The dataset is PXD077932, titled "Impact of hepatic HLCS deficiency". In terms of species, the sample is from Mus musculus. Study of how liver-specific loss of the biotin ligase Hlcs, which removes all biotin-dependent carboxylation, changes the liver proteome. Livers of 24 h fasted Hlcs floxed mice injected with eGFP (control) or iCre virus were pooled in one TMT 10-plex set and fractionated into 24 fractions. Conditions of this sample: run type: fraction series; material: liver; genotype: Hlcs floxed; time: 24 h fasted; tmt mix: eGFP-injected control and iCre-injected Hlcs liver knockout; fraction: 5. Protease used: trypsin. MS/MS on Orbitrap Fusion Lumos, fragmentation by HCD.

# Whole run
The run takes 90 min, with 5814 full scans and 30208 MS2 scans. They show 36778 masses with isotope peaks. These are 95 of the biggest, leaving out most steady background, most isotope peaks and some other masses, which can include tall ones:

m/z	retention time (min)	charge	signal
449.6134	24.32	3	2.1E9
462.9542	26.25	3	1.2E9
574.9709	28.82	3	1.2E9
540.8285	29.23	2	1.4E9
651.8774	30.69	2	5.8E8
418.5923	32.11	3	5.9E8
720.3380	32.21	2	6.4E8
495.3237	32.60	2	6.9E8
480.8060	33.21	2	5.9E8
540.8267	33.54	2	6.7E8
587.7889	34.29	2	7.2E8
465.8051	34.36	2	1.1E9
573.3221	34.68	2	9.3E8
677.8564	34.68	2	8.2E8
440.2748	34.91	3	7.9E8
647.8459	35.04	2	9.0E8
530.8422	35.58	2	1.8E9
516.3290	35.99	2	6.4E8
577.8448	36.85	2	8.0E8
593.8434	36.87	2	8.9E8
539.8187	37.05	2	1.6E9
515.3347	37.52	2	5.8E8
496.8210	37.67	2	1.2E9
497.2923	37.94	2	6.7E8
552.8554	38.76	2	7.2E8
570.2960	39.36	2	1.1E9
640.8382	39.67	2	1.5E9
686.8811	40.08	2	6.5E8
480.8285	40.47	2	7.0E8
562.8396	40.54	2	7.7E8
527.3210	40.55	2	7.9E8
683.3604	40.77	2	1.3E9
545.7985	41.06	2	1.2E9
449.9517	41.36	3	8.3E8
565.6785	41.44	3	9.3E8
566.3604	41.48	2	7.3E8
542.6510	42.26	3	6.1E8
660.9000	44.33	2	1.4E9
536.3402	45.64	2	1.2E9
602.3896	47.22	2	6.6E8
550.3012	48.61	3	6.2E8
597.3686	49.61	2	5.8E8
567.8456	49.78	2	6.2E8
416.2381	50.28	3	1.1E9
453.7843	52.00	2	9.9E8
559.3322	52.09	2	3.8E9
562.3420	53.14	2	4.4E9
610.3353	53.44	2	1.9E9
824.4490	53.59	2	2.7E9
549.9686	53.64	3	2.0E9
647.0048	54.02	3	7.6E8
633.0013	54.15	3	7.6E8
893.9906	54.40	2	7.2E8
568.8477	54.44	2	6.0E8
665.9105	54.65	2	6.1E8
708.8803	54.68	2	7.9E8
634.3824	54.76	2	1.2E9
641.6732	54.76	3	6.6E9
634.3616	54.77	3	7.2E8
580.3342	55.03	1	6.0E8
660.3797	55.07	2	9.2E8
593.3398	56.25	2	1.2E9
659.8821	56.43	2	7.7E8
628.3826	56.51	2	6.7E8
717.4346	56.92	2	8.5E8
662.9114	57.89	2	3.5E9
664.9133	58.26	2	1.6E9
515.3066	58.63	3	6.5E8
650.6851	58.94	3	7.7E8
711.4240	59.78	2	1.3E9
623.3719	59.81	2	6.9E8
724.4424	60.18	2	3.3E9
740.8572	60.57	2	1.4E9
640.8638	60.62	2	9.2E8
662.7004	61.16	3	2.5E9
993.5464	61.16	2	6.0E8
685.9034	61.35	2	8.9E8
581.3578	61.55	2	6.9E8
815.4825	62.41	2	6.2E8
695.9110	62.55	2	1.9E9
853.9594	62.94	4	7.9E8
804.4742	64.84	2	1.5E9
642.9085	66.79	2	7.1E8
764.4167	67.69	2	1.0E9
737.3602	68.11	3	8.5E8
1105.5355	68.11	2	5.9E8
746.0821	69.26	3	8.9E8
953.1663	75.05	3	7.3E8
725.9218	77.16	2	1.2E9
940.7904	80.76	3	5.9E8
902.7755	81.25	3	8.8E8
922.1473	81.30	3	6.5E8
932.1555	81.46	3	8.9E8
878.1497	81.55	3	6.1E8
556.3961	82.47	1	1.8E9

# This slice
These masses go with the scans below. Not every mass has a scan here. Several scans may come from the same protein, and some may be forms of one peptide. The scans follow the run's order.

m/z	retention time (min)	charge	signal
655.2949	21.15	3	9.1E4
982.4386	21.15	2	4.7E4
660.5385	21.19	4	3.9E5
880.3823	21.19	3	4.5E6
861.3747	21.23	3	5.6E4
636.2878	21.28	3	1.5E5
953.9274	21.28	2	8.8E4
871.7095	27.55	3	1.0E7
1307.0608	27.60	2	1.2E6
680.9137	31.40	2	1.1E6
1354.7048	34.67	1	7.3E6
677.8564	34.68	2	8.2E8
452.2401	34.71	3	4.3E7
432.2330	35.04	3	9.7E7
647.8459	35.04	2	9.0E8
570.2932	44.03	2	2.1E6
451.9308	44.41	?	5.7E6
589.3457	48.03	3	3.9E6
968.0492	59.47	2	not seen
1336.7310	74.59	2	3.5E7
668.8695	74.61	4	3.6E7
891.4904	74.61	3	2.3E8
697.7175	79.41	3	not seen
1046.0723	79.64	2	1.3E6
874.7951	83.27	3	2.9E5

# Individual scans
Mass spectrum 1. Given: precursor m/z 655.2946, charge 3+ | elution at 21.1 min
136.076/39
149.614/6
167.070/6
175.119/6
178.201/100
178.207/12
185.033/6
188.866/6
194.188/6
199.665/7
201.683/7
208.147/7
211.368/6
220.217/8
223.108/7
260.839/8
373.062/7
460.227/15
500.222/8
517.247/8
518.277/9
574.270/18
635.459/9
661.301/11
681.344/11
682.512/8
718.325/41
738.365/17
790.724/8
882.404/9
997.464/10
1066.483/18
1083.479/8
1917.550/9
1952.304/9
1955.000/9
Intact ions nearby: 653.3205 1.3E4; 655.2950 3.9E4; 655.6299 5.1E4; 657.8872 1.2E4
Interpretation: [TMT6plex]-GGSSYGSGGGSYGSGGGGGGGR - 0.99
Source protein: Keratin, type II cytoskeletal 1 (KRT1, P04264, Homo sapiens) (or a close relative), a common contaminant
Identified fragments: [(175.119, "y1"), (460.227, "y6"), (517.247, "y7"), (574.270, "y8"), (661.301, "y9"), (718.325, "y10"), (518.277, "b4"), (681.344, "b5"), (738.365, "b6"), (1083.479, "b11"), (500.222, "y7-NH3"), (136.076, "immonium Y")]

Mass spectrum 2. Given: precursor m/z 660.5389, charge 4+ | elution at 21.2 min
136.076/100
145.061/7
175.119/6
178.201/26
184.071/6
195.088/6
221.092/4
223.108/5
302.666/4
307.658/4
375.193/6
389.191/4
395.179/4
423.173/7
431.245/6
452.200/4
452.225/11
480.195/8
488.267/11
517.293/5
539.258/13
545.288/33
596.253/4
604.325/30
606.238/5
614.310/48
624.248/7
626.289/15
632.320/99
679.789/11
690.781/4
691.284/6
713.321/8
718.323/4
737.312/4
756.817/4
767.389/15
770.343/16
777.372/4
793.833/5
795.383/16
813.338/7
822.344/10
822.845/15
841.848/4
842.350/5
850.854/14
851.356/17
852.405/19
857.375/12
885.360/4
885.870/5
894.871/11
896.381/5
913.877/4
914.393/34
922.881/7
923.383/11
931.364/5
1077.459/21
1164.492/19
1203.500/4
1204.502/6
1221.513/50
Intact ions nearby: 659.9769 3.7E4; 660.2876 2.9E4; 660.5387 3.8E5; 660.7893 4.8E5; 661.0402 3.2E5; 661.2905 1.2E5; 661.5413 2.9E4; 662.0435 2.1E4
Interpretation: [TMT6plex]-GSGGGSYGSGGGGGGHGSYGSGSSSGGYR - 0.99
Source protein: Keratin, type II cytoskeletal 1 (KRT1, P04264, Homo sapiens) (or a close relative), a common contaminant
Identified fragments: [(175.119, "y1"), (452.225, "y4"), (539.258, "y5"), (626.289, "y6"), (713.321, "y7"), (770.343, "y8"), (857.375, "y9"), (914.393, "y10"), (1077.459, "y11"), (1164.492, "y12"), (1221.513, "y13"), (679.789, "y14²⁺"), (793.833, "y18²⁺"), (822.344, "y19²⁺"), (850.854, "y20²⁺"), (922.881, "y22²⁺"), (431.245, "b3"), (488.267, "b4"), (545.288, "b5"), (632.320, "b6"), (795.383, "b7"), (852.405, "b8"), (896.381, "y10-H2O"), (1203.500, "y13-H2O"), (813.338, "y19-H2O²⁺"), (841.848, "y20-H2O²⁺"), (885.360, "y21-H2O²⁺"), (913.877, "y22-H2O²⁺"), (614.310, "b6-H2O"), (777.372, "b7-H2O"), (517.293, "a5"), (604.325, "a6"), (767.389, "a7"), (145.061, "internal-SG"), (195.088, "internal-GH"), (221.092, "internal-YG"), (136.076, "immonium Y"), (822.845, "y19²⁺ 13C"), (842.350, "y20-H2O²⁺ 13C"), (851.356, "y20²⁺ 13C"), (923.383, "y22²⁺ 13C"), (1204.502, "y13-H2O 13C")]

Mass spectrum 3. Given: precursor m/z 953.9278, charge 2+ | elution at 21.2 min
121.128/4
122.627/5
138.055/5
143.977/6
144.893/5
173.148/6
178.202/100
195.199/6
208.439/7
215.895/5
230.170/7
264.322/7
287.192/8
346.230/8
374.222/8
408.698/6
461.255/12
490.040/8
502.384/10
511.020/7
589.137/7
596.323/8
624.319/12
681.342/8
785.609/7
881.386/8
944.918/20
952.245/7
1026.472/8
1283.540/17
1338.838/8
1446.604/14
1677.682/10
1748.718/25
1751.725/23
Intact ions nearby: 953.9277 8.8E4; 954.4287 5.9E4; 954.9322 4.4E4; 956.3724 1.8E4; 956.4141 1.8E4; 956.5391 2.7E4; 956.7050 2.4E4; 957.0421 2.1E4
Relative to scan 1, the neutral mass is about 57.02 Da lighter. Shifted by that mass: scan 1's b4 to 461.255 (b3 here), b5 to 624.319 (b4 here), b6 to 681.342 (b5 here), b11 to 1026.472 (b10 here).
Interpretation: [TMT6plex]-GSSYGSGGGSYGSGGGGGGGR - 0.90
Source protein: Keratin, type II cytoskeletal 1 (KRT1, P04264, Homo sapiens) (or a close relative), a common contaminant
Identified fragments: [(881.386, "y11"), (1283.540, "y17"), (1446.604, "y18"), (287.192, "b1"), (374.222, "b2"), (461.255, "b3"), (624.319, "b4"), (681.342, "b5"), (1026.472, "b10"), (346.230, "a2"), (596.323, "a4"), (944.918, "precursor-H2O²⁺"), (230.170, "intact tag")]

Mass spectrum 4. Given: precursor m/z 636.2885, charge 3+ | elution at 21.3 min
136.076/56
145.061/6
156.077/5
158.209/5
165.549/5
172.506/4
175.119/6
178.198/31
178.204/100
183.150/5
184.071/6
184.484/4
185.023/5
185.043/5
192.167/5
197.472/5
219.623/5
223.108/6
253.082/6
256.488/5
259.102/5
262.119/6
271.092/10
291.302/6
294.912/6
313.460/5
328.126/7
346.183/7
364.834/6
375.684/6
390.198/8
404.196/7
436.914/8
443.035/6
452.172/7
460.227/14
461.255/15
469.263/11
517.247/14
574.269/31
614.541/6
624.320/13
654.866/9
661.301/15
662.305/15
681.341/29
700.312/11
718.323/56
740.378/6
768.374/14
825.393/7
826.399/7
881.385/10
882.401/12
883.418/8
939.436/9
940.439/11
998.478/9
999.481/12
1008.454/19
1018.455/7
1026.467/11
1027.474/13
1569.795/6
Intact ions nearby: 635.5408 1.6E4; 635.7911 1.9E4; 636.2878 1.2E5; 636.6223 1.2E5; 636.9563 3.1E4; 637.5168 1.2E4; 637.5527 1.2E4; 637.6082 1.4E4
Same neutral mass as scan 3, at another charge and at about the same time. Shared peaks include scan 3's b3, b4, b5, b10 and y11.
Interpretation: [TMT6plex]-GSSYGSGGGSYGSGGGGGGGR - 0.99
Source protein: Keratin, type II cytoskeletal 1 (KRT1, P04264, Homo sapiens) (or a close relative), a common contaminant
Identified fragments: [(175.119, "y1"), (346.183, "y4"), (460.227, "y6"), (517.247, "y7"), (574.269, "y8"), (661.301, "y9"), (718.323, "y10"), (881.385, "y11"), (461.255, "b3"), (624.320, "b4"), (681.341, "b5"), (768.374, "b6"), (825.393, "b7"), (939.436, "b9"), (1026.467, "b10"), (700.312, "y10-H2O"), (1008.454, "b10-H2O"), (740.378, "a6"), (998.478, "a10"), (145.061, "internal-GS"), (259.102, "internal-GSGG"), (136.076, "immonium Y"), (826.399, "b7 13C"), (1027.474, "b10 13C")]

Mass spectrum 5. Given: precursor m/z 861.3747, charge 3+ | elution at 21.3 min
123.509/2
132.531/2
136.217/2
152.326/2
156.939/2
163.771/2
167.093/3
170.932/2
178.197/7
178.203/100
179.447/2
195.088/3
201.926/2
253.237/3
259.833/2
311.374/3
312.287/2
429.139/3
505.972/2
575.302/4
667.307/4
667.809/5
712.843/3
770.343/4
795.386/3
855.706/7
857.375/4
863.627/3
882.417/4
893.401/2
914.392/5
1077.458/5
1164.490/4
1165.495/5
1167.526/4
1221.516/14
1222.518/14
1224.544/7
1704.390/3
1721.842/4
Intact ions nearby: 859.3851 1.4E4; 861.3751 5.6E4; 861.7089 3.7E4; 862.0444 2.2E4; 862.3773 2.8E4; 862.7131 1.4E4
Relative to scan 2, this peptide measures about 57.02 Da lighter. Recurring here: scan 2's y8, y9, y10, y11, y12 and y13. Moved by the same mass: scan 2's b6 to 575.302 (b5 here), b8 to 795.386 (b7 here).
Interpretation: [TMT6plex]-SGGGSYGSGGGGGGHGSYGSGSSSGGYR - 0.90
Source protein: Keratin, type II cytoskeletal 1 (KRT1, P04264, Homo sapiens) (or a close relative), a common contaminant
Identified fragments: [(770.343, "y8"), (857.375, "y9"), (914.392, "y10"), (1077.458, "y11"), (1164.490, "y12"), (1221.516, "y13"), (575.302, "b5"), (795.386, "b7"), (882.417, "b8"), (1167.526, "b13"), (1224.544, "b14"), (855.706, "precursor-NH3³⁺"), (1222.518, "y13 13C")]

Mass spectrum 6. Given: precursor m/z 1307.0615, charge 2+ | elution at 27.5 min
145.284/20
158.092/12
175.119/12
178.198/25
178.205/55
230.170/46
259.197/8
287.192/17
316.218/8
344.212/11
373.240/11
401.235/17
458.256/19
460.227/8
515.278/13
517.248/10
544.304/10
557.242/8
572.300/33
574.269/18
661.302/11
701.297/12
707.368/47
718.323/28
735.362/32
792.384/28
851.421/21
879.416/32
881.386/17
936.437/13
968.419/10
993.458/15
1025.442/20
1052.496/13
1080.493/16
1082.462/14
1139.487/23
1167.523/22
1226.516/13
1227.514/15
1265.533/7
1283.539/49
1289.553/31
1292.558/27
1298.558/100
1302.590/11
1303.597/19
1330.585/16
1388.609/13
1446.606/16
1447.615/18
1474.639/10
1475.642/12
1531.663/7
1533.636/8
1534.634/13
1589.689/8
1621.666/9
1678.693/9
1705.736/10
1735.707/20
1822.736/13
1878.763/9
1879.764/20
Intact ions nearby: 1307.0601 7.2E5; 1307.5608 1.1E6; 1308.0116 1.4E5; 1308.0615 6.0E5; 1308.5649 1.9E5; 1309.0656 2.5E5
Relative to scan 1, the neutral mass is about 649.25 Da heavier. The peaks in common include that scan's y1, y6, y7, y8, y9 and y10. Moved by the same mass: scan 1's b4 to 1167.523 (b13 here), b5 to 1330.585 (b14 here).
Interpretation: [TMT6plex]-GGGGGGYGSGGSSYGSGGGSYGSGGGGGGGR - 0.99
Source protein: Keratin, type II cytoskeletal 1 (KRT1, P04264, Homo sapiens) (or a close relative), a common contaminant
Identified fragments: [(175.119, "y1"), (460.227, "y6"), (517.248, "y7"), (574.269, "y8"), (661.302, "y9"), (718.323, "y10"), (881.386, "y11"), (968.419, "y12"), (1025.442, "y13"), (1082.462, "y14"), (1139.487, "y15"), (1226.516, "y16"), (1283.539, "y17"), (1446.606, "y18"), (1533.636, "y19"), (1878.763, "y24"), (287.192, "b1"), (344.212, "b2"), (401.235, "b3"), (458.256, "b4"), (515.278, "b5"), (572.300, "b6"), (735.362, "b7"), (792.384, "b8"), (879.416, "b9"), (936.437, "b10"), (993.458, "b11"), (1080.493, "b12"), (1167.523, "b13"), (1330.585, "b14"), (1474.639, "b16"), (1531.663, "b17"), (158.092, "y1-NH3"), (557.242, "y8-NH3"), (701.297, "y10-NH3"), (1265.533, "y17-H2O"), (259.197, "a1"), (316.218, "a2"), (373.240, "a3"), (544.304, "a6"), (707.368, "a7"), (851.421, "a9"), (1052.496, "a12"), (1302.590, "a14"), (1298.558, "precursor-NH3²⁺"), (230.170, "intact tag"), (1227.514, "y16 13C"), (1447.615, "y18 13C"), (1475.642, "b16 13C"), (1534.634, "y19 13C"), (1879.764, "y24 13C")]

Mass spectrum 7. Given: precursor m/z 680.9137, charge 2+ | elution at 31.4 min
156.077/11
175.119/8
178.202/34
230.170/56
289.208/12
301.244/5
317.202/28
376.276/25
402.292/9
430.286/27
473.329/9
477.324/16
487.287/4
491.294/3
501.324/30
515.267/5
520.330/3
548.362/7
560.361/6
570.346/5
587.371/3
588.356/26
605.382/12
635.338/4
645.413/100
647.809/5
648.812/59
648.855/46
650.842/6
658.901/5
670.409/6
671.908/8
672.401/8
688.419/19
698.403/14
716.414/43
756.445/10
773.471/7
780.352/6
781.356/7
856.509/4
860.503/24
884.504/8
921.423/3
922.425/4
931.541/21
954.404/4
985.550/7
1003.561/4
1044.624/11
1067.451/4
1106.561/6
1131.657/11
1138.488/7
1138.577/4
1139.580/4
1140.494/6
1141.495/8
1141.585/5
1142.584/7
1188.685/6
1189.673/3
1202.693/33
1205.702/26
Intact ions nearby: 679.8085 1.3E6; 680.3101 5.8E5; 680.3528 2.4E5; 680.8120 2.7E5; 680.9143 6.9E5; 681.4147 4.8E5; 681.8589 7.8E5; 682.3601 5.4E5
Interpretation: [TMT6plex]-SLASQPATK[TMT6plex] - 0.99
Source protein: Acetyl-CoA acetyltransferase, mitochondrial (Acat1, Q8QZT1)
Identified fragments: [(376.276, "y1"), (477.324, "y2"), (548.362, "y3"), (645.413, "y4"), (773.471, "y5"), (860.503, "y6"), (931.541, "y7"), (1044.624, "y8"), (317.202, "b1"), (430.286, "b2"), (501.324, "b3"), (588.356, "b4"), (716.414, "b5"), (884.504, "b7"), (985.550, "b8"), (756.445, "y5-NH3"), (570.346, "b4-H2O"), (698.403, "b5-H2O"), (289.208, "a1"), (402.292, "a2"), (473.329, "a3"), (560.361, "a4"), (688.419, "a5"), (856.509, "a7"), (671.908, "precursor-H2O²⁺"), (672.401, "precursor-NH3²⁺"), (230.170, "intact tag")]

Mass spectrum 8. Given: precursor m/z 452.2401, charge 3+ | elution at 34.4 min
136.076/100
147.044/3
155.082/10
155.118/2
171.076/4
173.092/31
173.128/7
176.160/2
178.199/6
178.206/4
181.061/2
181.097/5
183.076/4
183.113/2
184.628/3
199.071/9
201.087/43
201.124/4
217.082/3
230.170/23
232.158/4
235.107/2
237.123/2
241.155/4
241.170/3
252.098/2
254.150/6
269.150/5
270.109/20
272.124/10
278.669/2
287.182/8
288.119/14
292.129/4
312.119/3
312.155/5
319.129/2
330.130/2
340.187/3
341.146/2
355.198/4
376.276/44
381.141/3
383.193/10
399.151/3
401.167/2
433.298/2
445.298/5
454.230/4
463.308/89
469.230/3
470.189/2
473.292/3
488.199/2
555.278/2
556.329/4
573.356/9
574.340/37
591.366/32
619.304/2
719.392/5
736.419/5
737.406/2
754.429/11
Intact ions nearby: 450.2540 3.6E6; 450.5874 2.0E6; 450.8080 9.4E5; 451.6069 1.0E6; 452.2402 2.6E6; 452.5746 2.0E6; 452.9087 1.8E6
Interpretation: AEAESLYQSK[TMT6plex] - 0.99
Source protein: Keratin, type II cytoskeletal 1 (KRT1, P04264, Homo sapiens) (or a close relative), a common contaminant
Identified fragments: [(376.276, "y1"), (463.308, "y2"), (232.158, "y2²⁺"), (591.366, "y3"), (754.429, "y4"), (201.087, "b2"), (272.124, "b3"), (401.167, "b4"), (488.199, "b5"), (445.298, "y2-H2O"), (573.356, "y3-H2O"), (574.340, "y3-NH3"), (287.182, "y3-H2O²⁺"), (736.419, "y4-H2O"), (737.406, "y4-NH3"), (183.076, "b2-H2O"), (470.189, "b5-H2O"), (173.092, "a2"), (173.128, "internal-SL-CO"), (183.113, "internal-SL-H2O"), (199.071, "internal-ES-H2O"), (201.124, "internal-SL"), (217.082, "internal-ES"), (270.109, "internal-AES-H2O"), (288.119, "internal-AES"), (292.129, "internal-YQ"), (312.119, "internal-EAE-H2O"), (330.130, "internal-EAE"), (136.076, "immonium Y"), (230.170, "intact tag")]

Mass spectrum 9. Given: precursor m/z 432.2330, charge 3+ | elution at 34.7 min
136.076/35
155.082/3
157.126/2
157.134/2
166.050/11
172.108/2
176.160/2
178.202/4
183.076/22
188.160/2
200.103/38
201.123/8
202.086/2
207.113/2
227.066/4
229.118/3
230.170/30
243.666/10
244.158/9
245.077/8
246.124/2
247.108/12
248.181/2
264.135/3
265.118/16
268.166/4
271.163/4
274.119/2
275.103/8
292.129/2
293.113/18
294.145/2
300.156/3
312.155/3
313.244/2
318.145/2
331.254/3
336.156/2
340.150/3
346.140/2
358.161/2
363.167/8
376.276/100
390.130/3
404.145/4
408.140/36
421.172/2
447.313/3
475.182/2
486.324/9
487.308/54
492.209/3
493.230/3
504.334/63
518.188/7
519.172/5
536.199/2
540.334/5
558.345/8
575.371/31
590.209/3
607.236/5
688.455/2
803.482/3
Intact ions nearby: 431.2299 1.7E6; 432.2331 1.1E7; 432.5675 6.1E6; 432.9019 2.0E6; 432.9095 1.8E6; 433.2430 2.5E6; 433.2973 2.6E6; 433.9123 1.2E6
Interpretation: AQYEDIAQK[TMT6plex] - 0.99
Source protein: Keratin, type II cytoskeletal 1 (KRT1, P04264, Homo sapiens) (or a close relative), a common contaminant
Identified fragments: [(376.276, "y1"), (504.334, "y2"), (575.371, "y3"), (688.455, "y4"), (803.482, "y5"), (200.103, "b2"), (363.167, "b3"), (492.209, "b4"), (607.236, "b5"), (486.324, "y2-H2O"), (487.308, "y2-NH3"), (244.158, "y2-NH3²⁺"), (558.345, "y3-NH3"), (183.076, "b2-NH3"), (346.140, "b3-NH3"), (475.182, "b4-NH3"), (590.209, "b5-NH3"), (172.108, "a2"), (201.123, "internal-DI-CO"), (227.066, "internal-ED-H2O"), (229.118, "internal-DI"), (245.077, "internal-ED"), (264.135, "internal-QY-CO"), (265.118, "internal-YE-CO"), (275.103, "internal-YE-H2O"), (292.129, "internal-QY"), (293.113, "internal-YE"), (300.156, "internal-DIA"), (340.150, "internal-EDI-H2O"), (358.161, "internal-EDI"), (390.130, "internal-YED-H2O"), (408.140, "internal-YED"), (421.172, "internal-QYE"), (536.199, "internal-QYED"), (136.076, "immonium Y"), (230.170, "intact tag")]

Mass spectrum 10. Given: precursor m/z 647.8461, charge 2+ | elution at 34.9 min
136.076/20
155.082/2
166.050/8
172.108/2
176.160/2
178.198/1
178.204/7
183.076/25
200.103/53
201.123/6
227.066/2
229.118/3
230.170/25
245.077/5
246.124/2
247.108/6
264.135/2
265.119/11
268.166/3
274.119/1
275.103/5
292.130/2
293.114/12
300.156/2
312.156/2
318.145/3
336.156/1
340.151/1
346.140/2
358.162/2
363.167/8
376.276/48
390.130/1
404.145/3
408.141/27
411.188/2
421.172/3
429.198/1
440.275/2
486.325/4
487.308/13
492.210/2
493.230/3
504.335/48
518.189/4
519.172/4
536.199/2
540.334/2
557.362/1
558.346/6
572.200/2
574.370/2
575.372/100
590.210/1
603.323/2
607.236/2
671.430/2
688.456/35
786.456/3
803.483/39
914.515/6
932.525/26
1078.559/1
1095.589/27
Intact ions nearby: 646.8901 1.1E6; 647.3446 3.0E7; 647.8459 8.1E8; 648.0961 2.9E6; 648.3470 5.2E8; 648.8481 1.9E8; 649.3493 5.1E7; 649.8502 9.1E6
Same neutral mass as scan 9, in a different charge state and at about the same time. Recurring here: that scan's b3, b4, b5, y1, y2, y3, y4 and y5.
Interpretation: AQYEDIAQK[TMT6plex] - 0.99
Source protein: Keratin, type II cytoskeletal 1 (KRT1, P04264, Homo sapiens) (or a close relative), a common contaminant
Identified fragments: [(376.276, "y1"), (504.335, "y2"), (575.372, "y3"), (688.456, "y4"), (803.483, "y5"), (932.525, "y6"), (1095.589, "y7"), (200.103, "b2"), (363.167, "b3"), (492.210, "b4"), (607.236, "b5"), (486.325, "y2-H2O"), (487.308, "y2-NH3"), (557.362, "y3-H2O"), (558.346, "y3-NH3"), (671.430, "y4-NH3"), (786.456, "y5-NH3"), (914.515, "y6-H2O"), (1078.559, "y7-NH3"), (603.323, "y8-H2O²⁺"), (183.076, "b2-NH3"), (346.140, "b3-NH3"), (590.210, "b5-NH3"), (172.108, "a2"), (201.123, "internal-DI-CO"), (227.066, "internal-ED-H2O"), (229.118, "internal-DI"), (245.077, "internal-ED"), (264.135, "internal-QY-CO"), (265.119, "internal-YE-CO"), (275.103, "internal-YE-H2O"), (292.130, "internal-QY"), (293.114, "internal-YE"), (300.156, "internal-DIA"), (340.151, "internal-EDI-H2O"), (358.162, "internal-EDI"), (390.130, "internal-YED-H2O"), (408.141, "internal-YED"), (421.172, "internal-QYE"), (429.198, "internal-EDIA"), (536.199, "internal-QYED"), (136.076, "immonium Y"), (230.170, "intact tag")]

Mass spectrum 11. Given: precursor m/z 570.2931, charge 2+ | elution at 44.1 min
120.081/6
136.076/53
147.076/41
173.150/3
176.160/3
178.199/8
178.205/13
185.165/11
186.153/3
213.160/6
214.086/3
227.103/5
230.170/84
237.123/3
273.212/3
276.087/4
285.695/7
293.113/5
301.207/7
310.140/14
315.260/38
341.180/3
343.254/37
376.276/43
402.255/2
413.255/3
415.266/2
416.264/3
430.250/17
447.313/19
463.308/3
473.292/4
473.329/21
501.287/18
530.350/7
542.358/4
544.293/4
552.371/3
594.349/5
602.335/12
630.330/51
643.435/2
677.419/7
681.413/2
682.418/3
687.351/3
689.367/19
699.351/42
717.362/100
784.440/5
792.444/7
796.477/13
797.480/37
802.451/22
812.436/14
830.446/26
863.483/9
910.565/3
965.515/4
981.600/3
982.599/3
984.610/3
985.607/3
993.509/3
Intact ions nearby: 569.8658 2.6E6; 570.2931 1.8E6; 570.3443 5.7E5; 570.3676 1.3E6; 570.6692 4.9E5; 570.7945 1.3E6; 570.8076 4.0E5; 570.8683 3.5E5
Interpretation: [TMT6plex]-AEAESLYQ - 0.99
Source protein: Keratin, type II cytoskeletal 1 (KRT1, P04264, Homo sapiens) (or a close relative), a common contaminant
Identified fragments: [(147.076, "y1"), (310.140, "y2"), (301.207, "b1"), (430.250, "b2"), (501.287, "b3"), (630.330, "b4"), (717.362, "b5"), (830.446, "b6"), (993.509, "b7"), (293.113, "y2-NH3"), (699.351, "b5-H2O"), (812.436, "b6-H2O"), (273.212, "a1"), (402.255, "a2"), (473.292, "a3"), (602.335, "a4"), (689.367, "a5"), (802.451, "a6"), (965.515, "a7"), (136.076, "immonium Y"), (230.170, "intact tag")]

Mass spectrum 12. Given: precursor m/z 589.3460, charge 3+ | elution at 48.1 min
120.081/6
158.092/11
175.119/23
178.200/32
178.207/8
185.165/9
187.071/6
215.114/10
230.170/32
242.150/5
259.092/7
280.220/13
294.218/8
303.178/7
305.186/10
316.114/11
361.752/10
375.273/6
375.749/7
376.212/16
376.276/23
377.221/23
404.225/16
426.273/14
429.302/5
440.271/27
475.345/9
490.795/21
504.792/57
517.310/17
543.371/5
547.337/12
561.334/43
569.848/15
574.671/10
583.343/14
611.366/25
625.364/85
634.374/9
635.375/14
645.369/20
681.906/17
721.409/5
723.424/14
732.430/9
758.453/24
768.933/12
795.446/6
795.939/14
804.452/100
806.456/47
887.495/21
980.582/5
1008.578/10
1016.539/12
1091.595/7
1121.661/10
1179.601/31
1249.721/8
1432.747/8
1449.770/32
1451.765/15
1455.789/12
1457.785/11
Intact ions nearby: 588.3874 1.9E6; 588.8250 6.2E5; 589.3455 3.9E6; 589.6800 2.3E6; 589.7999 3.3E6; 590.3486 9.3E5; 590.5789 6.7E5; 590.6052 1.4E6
Interpretation: [TMT6plex]-K[TMT6plex]YEELQITAGR - 0.99
Source protein: Keratin, type II cytoskeletal 1 (KRT1, P04264, Homo sapiens) (or a close relative), a common contaminant
Identified fragments: [(175.119, "y1"), (303.178, "y3"), (404.225, "y4"), (517.310, "y5"), (645.369, "y6"), (758.453, "y7"), (887.495, "y8"), (1016.539, "y9"), (1179.601, "y10"), (294.218, "b1²⁺"), (375.749, "b2²⁺"), (440.271, "b3²⁺"), (1008.578, "b4"), (504.792, "b4²⁺"), (1121.661, "b5"), (561.334, "b5²⁺"), (1249.721, "b6"), (625.364, "b6²⁺"), (681.906, "b7²⁺"), (732.430, "b8²⁺"), (158.092, "y1-NH3"), (215.114, "y2-NH3"), (723.424, "b8-H2O²⁺"), (980.582, "a4"), (583.343, "precursor-H2O³⁺"), (242.150, "internal-LQ"), (259.092, "internal-EE"), (230.170, "intact tag")]

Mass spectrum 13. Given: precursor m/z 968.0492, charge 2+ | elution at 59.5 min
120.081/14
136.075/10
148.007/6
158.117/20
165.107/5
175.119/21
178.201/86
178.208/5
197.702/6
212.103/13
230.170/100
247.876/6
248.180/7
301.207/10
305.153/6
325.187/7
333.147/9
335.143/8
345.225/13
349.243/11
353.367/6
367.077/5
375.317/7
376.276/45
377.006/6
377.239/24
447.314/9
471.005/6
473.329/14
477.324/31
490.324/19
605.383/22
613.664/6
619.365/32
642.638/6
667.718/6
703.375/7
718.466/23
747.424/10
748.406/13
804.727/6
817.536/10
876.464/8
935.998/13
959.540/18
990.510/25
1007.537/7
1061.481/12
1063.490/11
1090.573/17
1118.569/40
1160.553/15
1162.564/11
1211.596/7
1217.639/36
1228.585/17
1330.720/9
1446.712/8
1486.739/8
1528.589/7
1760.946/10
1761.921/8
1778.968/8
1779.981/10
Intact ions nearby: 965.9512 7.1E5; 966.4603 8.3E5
Interpretation: [TMT6plex]-FLEQ[Deamidated]QNQVLQTK[TMT6plex] - 0.60; else [TMT6plex]-FLEQQ[Deamidated]NQVLQTK[TMT6plex] - 0.30; else [TMT6plex]-FLEQQN[Deamidated]QVLQTK[TMT6plex] - 0.05
Source protein: Keratin, type II cytoskeletal 1 (KRT1, P04264, Homo sapiens) (or a close relative), a common contaminant
Identified fragments under the best match: [(376.276, "y1"), (477.324, "y2"), (605.383, "y3"), (718.466, "y4"), (817.536, "y5"), (377.239, "b1"), (490.324, "b2"), (619.365, "b3"), (748.406, "b4"), (876.464, "b5"), (990.510, "b6"), (1118.569, "b7"), (1217.639, "b8"), (1330.720, "b9"), (349.243, "a1"), (1090.573, "a7"), (959.540, "precursor-NH3²⁺"), (120.081, "immonium F"), (230.170, "intact tag")]

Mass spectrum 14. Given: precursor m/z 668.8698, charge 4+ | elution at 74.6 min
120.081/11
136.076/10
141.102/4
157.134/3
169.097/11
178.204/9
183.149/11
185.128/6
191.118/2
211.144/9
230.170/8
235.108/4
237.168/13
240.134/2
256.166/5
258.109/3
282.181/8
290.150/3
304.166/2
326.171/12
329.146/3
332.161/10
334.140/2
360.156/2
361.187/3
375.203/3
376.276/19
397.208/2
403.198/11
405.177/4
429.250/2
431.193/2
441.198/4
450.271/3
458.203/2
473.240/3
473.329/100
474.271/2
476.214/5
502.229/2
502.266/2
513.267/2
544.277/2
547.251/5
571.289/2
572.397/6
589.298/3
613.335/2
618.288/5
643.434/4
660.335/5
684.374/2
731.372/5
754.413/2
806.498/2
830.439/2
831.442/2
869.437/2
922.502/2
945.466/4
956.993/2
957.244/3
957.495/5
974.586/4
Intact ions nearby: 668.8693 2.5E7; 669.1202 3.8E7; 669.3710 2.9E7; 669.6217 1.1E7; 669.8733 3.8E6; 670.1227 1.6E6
Interpretation: IAAFADAAVDPIDFPLAPAYAVPK[TMT6plex] - 0.99
Source protein: Acetyl-CoA acetyltransferase, mitochondrial (Acat1, Q8QZT1)
Identified fragments: [(376.276, "y1"), (473.329, "y2"), (237.168, "y2²⁺"), (572.397, "y3"), (643.434, "y4"), (806.498, "y5"), (974.586, "y7"), (185.128, "b2"), (256.166, "b3"), (474.271, "b5"), (589.298, "b6"), (660.335, "b7"), (731.372, "b8"), (830.439, "b9"), (945.466, "b10"), (571.289, "b6-H2O"), (157.134, "a2"), (141.102, "internal-AP-CO"), (169.097, "internal-AP"), (183.149, "internal-PI-CO"), (211.144, "internal-PI"), (235.108, "internal-AY"), (240.134, "internal-APA"), (258.109, "internal-ADA"), (282.181, "internal-PLA"), (290.150, "internal-AAF"), (326.171, "internal-DPI"), (329.146, "internal-ADAA"), (332.161, "internal-PAY"), (334.140, "internal-FAD"), (360.156, "internal-DFP"), (361.187, "internal-AAFA"), (403.198, "internal-APAY"), (405.177, "internal-AFAD"), (429.250, "internal-FPLA"), (441.198, "internal-DPID"), (450.271, "internal-PLAPA"), (473.240, "internal-PIDF"), (502.266, "internal-PAYAV"), (613.335, "internal-PLAPAY"), (120.081, "immonium F"), (136.076, "immonium Y"), (230.170, "intact tag"), (831.442, "b9 13C")]

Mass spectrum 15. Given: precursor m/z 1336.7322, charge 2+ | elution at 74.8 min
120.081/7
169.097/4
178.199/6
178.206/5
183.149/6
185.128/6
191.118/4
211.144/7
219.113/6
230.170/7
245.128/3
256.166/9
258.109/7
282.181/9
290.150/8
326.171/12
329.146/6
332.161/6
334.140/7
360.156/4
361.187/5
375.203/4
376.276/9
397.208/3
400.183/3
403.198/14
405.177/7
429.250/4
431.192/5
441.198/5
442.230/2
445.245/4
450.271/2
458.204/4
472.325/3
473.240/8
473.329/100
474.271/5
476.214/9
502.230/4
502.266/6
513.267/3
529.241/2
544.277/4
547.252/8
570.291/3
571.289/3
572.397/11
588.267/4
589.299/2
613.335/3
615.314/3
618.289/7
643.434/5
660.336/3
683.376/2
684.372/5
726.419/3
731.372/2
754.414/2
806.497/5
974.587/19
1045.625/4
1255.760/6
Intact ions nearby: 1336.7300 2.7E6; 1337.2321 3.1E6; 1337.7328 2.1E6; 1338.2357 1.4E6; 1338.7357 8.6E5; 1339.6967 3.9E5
Same neutral mass as scan 14, at another charge and at about the same time. The peaks in common include that scan's b7, b8, y1, y2, y3, y4, y5 and y7.
Interpretation: IAAFADAAVDPIDFPLAPAYAVPK[TMT6plex] - 0.99
Source protein: Acetyl-CoA acetyltransferase, mitochondrial (Acat1, Q8QZT1)
Identified fragments: [(376.276, "y1"), (473.329, "y2"), (572.397, "y3"), (643.434, "y4"), (806.497, "y5"), (974.587, "y7"), (1045.625, "y8"), (1255.760, "y10"), (185.128, "b2"), (256.166, "b3"), (474.271, "b5"), (589.299, "b6"), (660.336, "b7"), (731.372, "b8"), (571.289, "b6-H2O"), (169.097, "internal-AP"), (183.149, "internal-PI-CO"), (191.118, "internal-AF-CO"), (211.144, "internal-PI"), (219.113, "internal-AF"), (245.128, "internal-FP"), (258.109, "internal-ADA"), (282.181, "internal-PLA"), (290.150, "internal-AAF"), (326.171, "internal-DPI"), (329.146, "internal-ADAA"), (332.161, "internal-PAY"), (334.140, "internal-FAD"), (360.156, "internal-DFP"), (361.187, "internal-AAFA"), (403.198, "internal-APAY"), (405.177, "internal-AFAD"), (429.250, "internal-FPLA"), (441.198, "internal-DPID"), (450.271, "internal-PLAPA"), (473.240, "internal-PIDF"), (502.266, "internal-PAYAV"), (570.291, "internal-PIDFP"), (613.335, "internal-PLAPAY"), (683.376, "internal-PIDFPL"), (120.081, "immonium F"), (230.170, "intact tag")]

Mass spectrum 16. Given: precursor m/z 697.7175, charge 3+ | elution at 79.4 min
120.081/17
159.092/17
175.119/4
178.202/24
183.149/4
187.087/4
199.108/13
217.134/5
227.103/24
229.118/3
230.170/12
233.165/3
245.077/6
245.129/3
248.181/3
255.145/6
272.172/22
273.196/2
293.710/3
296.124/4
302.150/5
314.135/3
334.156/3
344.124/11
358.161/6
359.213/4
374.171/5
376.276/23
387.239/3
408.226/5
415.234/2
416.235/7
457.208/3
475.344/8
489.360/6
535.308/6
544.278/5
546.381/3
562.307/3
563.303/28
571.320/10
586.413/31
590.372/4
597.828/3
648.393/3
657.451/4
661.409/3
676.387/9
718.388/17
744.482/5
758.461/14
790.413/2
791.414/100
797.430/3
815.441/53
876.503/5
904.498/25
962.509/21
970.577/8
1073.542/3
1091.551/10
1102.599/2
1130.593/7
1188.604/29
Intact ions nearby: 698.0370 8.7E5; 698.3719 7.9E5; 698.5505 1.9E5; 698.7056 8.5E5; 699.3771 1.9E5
Interpretation: EDLVFIFWAPESAPLK[TMT6plex] - 0.99
Source protein: Cofilin-2 (Cfl2, P45591)
Identified fragments: [(376.276, "y1"), (489.360, "y2"), (586.413, "y3"), (293.710, "y3²⁺"), (657.451, "y4"), (744.482, "y5"), (970.577, "y7"), (245.077, "b2"), (358.161, "b3"), (120.081, "immonium F"), (159.092, "immonium W"), (230.170, "intact tag")]

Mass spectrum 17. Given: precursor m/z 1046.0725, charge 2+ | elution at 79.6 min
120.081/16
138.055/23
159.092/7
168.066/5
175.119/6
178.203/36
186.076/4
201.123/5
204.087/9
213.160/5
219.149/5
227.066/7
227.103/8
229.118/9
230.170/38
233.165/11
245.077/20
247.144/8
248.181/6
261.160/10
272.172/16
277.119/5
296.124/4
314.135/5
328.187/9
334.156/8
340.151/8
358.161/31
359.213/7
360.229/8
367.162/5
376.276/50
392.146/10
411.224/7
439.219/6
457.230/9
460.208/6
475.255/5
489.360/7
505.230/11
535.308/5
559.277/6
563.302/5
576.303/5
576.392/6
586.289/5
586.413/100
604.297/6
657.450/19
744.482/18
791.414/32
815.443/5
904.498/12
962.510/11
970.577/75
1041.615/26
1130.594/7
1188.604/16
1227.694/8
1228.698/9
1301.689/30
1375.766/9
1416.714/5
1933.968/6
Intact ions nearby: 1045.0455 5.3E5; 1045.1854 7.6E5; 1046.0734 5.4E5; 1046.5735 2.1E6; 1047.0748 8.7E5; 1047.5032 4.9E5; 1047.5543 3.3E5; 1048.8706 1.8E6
Same neutral mass as scan 16, in a different charge state and at about the same time. The peaks in common include that scan's b2, b3, y1, y2, y3, y4, y5 and y7.
Interpretation: EDLVFIFWAPESAPLK[TMT6plex] - 0.99
Source protein: Cofilin-2 (Cfl2, P45591)
Identified fragments: [(376.276, "y1"), (489.360, "y2"), (586.413, "y3"), (657.450, "y4"), (744.482, "y5"), (970.577, "y7"), (1041.615, "y8"), (1227.694, "y9"), (245.077, "b2"), (358.161, "b3"), (457.230, "b4"), (604.297, "b5"), (227.066, "b2-H2O"), (340.151, "b3-H2O"), (439.219, "b4-H2O"), (586.289, "b5-H2O"), (576.303, "a5"), (201.123, "internal-DL-CO"), (213.160, "internal-LV"), (219.149, "internal-VF-CO"), (227.103, "internal-PE"), (229.118, "internal-DL"), (233.165, "internal-FI-CO"), (247.144, "internal-VF"), (261.160, "internal-FI"), (296.124, "internal-PES-H2O"), (314.135, "internal-PES"), (328.187, "internal-DLV"), (334.156, "internal-FW"), (360.229, "internal-LVF"), (475.255, "internal-DLVF"), (120.081, "immonium F"), (159.092, "immonium W"), (230.170, "intact tag"), (1228.698, "y9 13C")]

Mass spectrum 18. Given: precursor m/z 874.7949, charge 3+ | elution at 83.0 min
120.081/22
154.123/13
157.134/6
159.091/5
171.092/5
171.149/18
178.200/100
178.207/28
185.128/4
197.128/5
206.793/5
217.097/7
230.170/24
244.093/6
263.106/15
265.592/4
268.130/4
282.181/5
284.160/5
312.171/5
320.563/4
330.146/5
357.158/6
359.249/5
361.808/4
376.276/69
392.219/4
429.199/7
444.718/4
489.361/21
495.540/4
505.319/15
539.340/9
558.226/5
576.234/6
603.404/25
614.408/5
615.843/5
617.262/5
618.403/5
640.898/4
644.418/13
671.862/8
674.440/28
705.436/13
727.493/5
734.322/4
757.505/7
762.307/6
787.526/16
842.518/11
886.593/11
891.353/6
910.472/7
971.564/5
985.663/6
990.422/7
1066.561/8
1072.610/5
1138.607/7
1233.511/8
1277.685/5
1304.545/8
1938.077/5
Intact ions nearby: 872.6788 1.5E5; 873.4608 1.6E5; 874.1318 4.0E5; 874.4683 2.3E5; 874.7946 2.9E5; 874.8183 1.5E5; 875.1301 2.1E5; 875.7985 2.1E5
Interpretation: EDIAM[Oxidation]WEVNEAFSVVVLANIK[TMT6plex] - 0.99
Source protein: Acetyl-CoA acetyltransferase, mitochondrial (Acat1, Q8QZT1)
Identified fragments: [(376.276, "y1"), (489.361, "y2"), (603.404, "y3"), (674.440, "y4"), (787.526, "y5"), (886.593, "y6"), (985.663, "y7"), (429.199, "b4"), (576.234, "b5"), (762.307, "b6"), (891.353, "b7"), (990.422, "b8"), (1233.511, "b10"), (1304.545, "b11"), (359.249, "y1-NH3"), (558.226, "b5-H2O"), (734.322, "a6"), (120.081, "immonium F"), (159.091, "immonium W"), (230.170, "intact tag")]

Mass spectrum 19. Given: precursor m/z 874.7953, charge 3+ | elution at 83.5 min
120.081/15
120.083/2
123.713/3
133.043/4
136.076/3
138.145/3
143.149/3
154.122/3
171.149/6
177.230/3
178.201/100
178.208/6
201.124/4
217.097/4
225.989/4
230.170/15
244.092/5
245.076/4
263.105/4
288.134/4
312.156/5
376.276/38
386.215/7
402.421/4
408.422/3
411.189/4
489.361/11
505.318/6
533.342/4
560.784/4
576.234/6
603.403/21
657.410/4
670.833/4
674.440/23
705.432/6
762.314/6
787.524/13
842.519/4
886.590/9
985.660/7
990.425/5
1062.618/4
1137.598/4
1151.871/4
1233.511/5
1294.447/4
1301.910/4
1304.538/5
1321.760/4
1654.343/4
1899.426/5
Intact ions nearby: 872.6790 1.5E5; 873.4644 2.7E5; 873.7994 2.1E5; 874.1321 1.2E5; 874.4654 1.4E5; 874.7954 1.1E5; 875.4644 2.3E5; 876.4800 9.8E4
Same precursor as scan 18 and at about the same time. Recurring here: scan 18's b11, y1, y2, y3, y4, y5, y6 and y7.
Interpretation: EDIAM[Oxidation]WEVNEAFSVVVLANIK[TMT6plex] - 0.99
Source protein: Acetyl-CoA acetyltransferase, mitochondrial (Acat1, Q8QZT1)
Identified fragments: [(376.276, "y1"), (489.361, "y2"), (603.403, "y3"), (674.440, "y4"), (787.524, "y5"), (886.590, "y6"), (985.660, "y7"), (245.076, "b2"), (576.234, "b5"), (762.314, "b6"), (990.425, "b8"), (1233.511, "b10"), (1304.538, "b11"), (657.410, "y4-NH3"), (411.189, "b4-H2O"), (244.092, "internal-NE"), (120.081, "immonium F"), (230.170, "intact tag")]

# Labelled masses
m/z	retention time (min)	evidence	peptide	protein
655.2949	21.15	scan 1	[TMT6plex]-GGSSYGSGGGSYGSGGGGGGGR	KRT1 of Homo sapiens (or a close relative), a contaminant
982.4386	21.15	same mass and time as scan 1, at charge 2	[TMT6plex]-GGSSYGSGGGSYGSGGGGGGGR	KRT1 of Homo sapiens (or a close relative), a contaminant
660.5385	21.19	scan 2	[TMT6plex]-GSGGGSYGSGGGGGGHGSYGSGSSSGGYR	KRT1 of Homo sapiens (or a close relative), a contaminant
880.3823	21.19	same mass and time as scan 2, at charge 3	[TMT6plex]-GSGGGSYGSGGGGGGHGSYGSGSSSGGYR	KRT1 of Homo sapiens (or a close relative), a contaminant
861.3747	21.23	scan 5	[TMT6plex]-SGGGSYGSGGGGGGHGSYGSGSSSGGYR	KRT1 of Homo sapiens (or a close relative), a contaminant
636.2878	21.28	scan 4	[TMT6plex]-GSSYGSGGGSYGSGGGGGGGR	KRT1 of Homo sapiens (or a close relative), a contaminant
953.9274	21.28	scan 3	[TMT6plex]-GSSYGSGGGSYGSGGGGGGGR	KRT1 of Homo sapiens (or a close relative), a contaminant
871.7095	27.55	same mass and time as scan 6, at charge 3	[TMT6plex]-GGGGGGYGSGGSSYGSGGGSYGSGGGGGGGR	KRT1 of Homo sapiens (or a close relative), a contaminant
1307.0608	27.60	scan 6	[TMT6plex]-GGGGGGYGSGGSSYGSGGGSYGSGGGGGGGR	KRT1 of Homo sapiens (or a close relative), a contaminant
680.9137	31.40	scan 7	[TMT6plex]-SLASQPATK[TMT6plex]	Acat1
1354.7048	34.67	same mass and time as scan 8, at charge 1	AEAESLYQSK[TMT6plex]	KRT1 of Homo sapiens (or a close relative), a contaminant
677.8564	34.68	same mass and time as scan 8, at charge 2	AEAESLYQSK[TMT6plex]	KRT1 of Homo sapiens (or a close relative), a contaminant
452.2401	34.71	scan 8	AEAESLYQSK[TMT6plex]	KRT1 of Homo sapiens (or a close relative), a contaminant
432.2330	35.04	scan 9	AQYEDIAQK[TMT6plex]	KRT1 of Homo sapiens (or a close relative), a contaminant
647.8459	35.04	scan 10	AQYEDIAQK[TMT6plex]	KRT1 of Homo sapiens (or a close relative), a contaminant
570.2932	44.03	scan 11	[TMT6plex]-AEAESLYQ	KRT1 of Homo sapiens (or a close relative), a contaminant
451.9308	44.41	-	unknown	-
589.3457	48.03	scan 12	[TMT6plex]-K[TMT6plex]YEELQITAGR	KRT1 of Homo sapiens (or a close relative), a contaminant
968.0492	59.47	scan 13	[TMT6plex]-FLEQ[Deamidated]QNQVLQTK[TMT6plex] (site uncertain)	KRT1 of Homo sapiens (or a close relative), a contaminant
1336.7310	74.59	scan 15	IAAFADAAVDPIDFPLAPAYAVPK[TMT6plex]	Acat1
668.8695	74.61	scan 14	IAAFADAAVDPIDFPLAPAYAVPK[TMT6plex]	Acat1
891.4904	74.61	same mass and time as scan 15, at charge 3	IAAFADAAVDPIDFPLAPAYAVPK[TMT6plex]	Acat1
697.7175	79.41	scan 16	EDLVFIFWAPESAPLK[TMT6plex]	Cfl2
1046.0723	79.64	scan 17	EDLVFIFWAPESAPLK[TMT6plex]	Cfl2
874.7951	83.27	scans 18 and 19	EDIAM[Oxidation]WEVNEAFSVVVLANIK[TMT6plex]	Acat1

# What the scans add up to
- Scans 1, 2, 3, 4, 5, 6, 8, 9, 10, 11, 12 and 13: 10 peptides of Keratin, type II cytoskeletal 1 (KRT1, P04264, Homo sapiens), a common contaminant. These scans cover residues 200-211, 356-364, 367-386, 519-549 and 560-588 of its 644 residues. 1 of the peptides could also come from a close relative.
- Scans 7, 14, 15, 18 and 19: 3 peptides of Acetyl-CoA acetyltransferase, mitochondrial (Acat1, Q8QZT1). These scans cover residues 55-63, 309-332 and 342-362 of its 424 residues.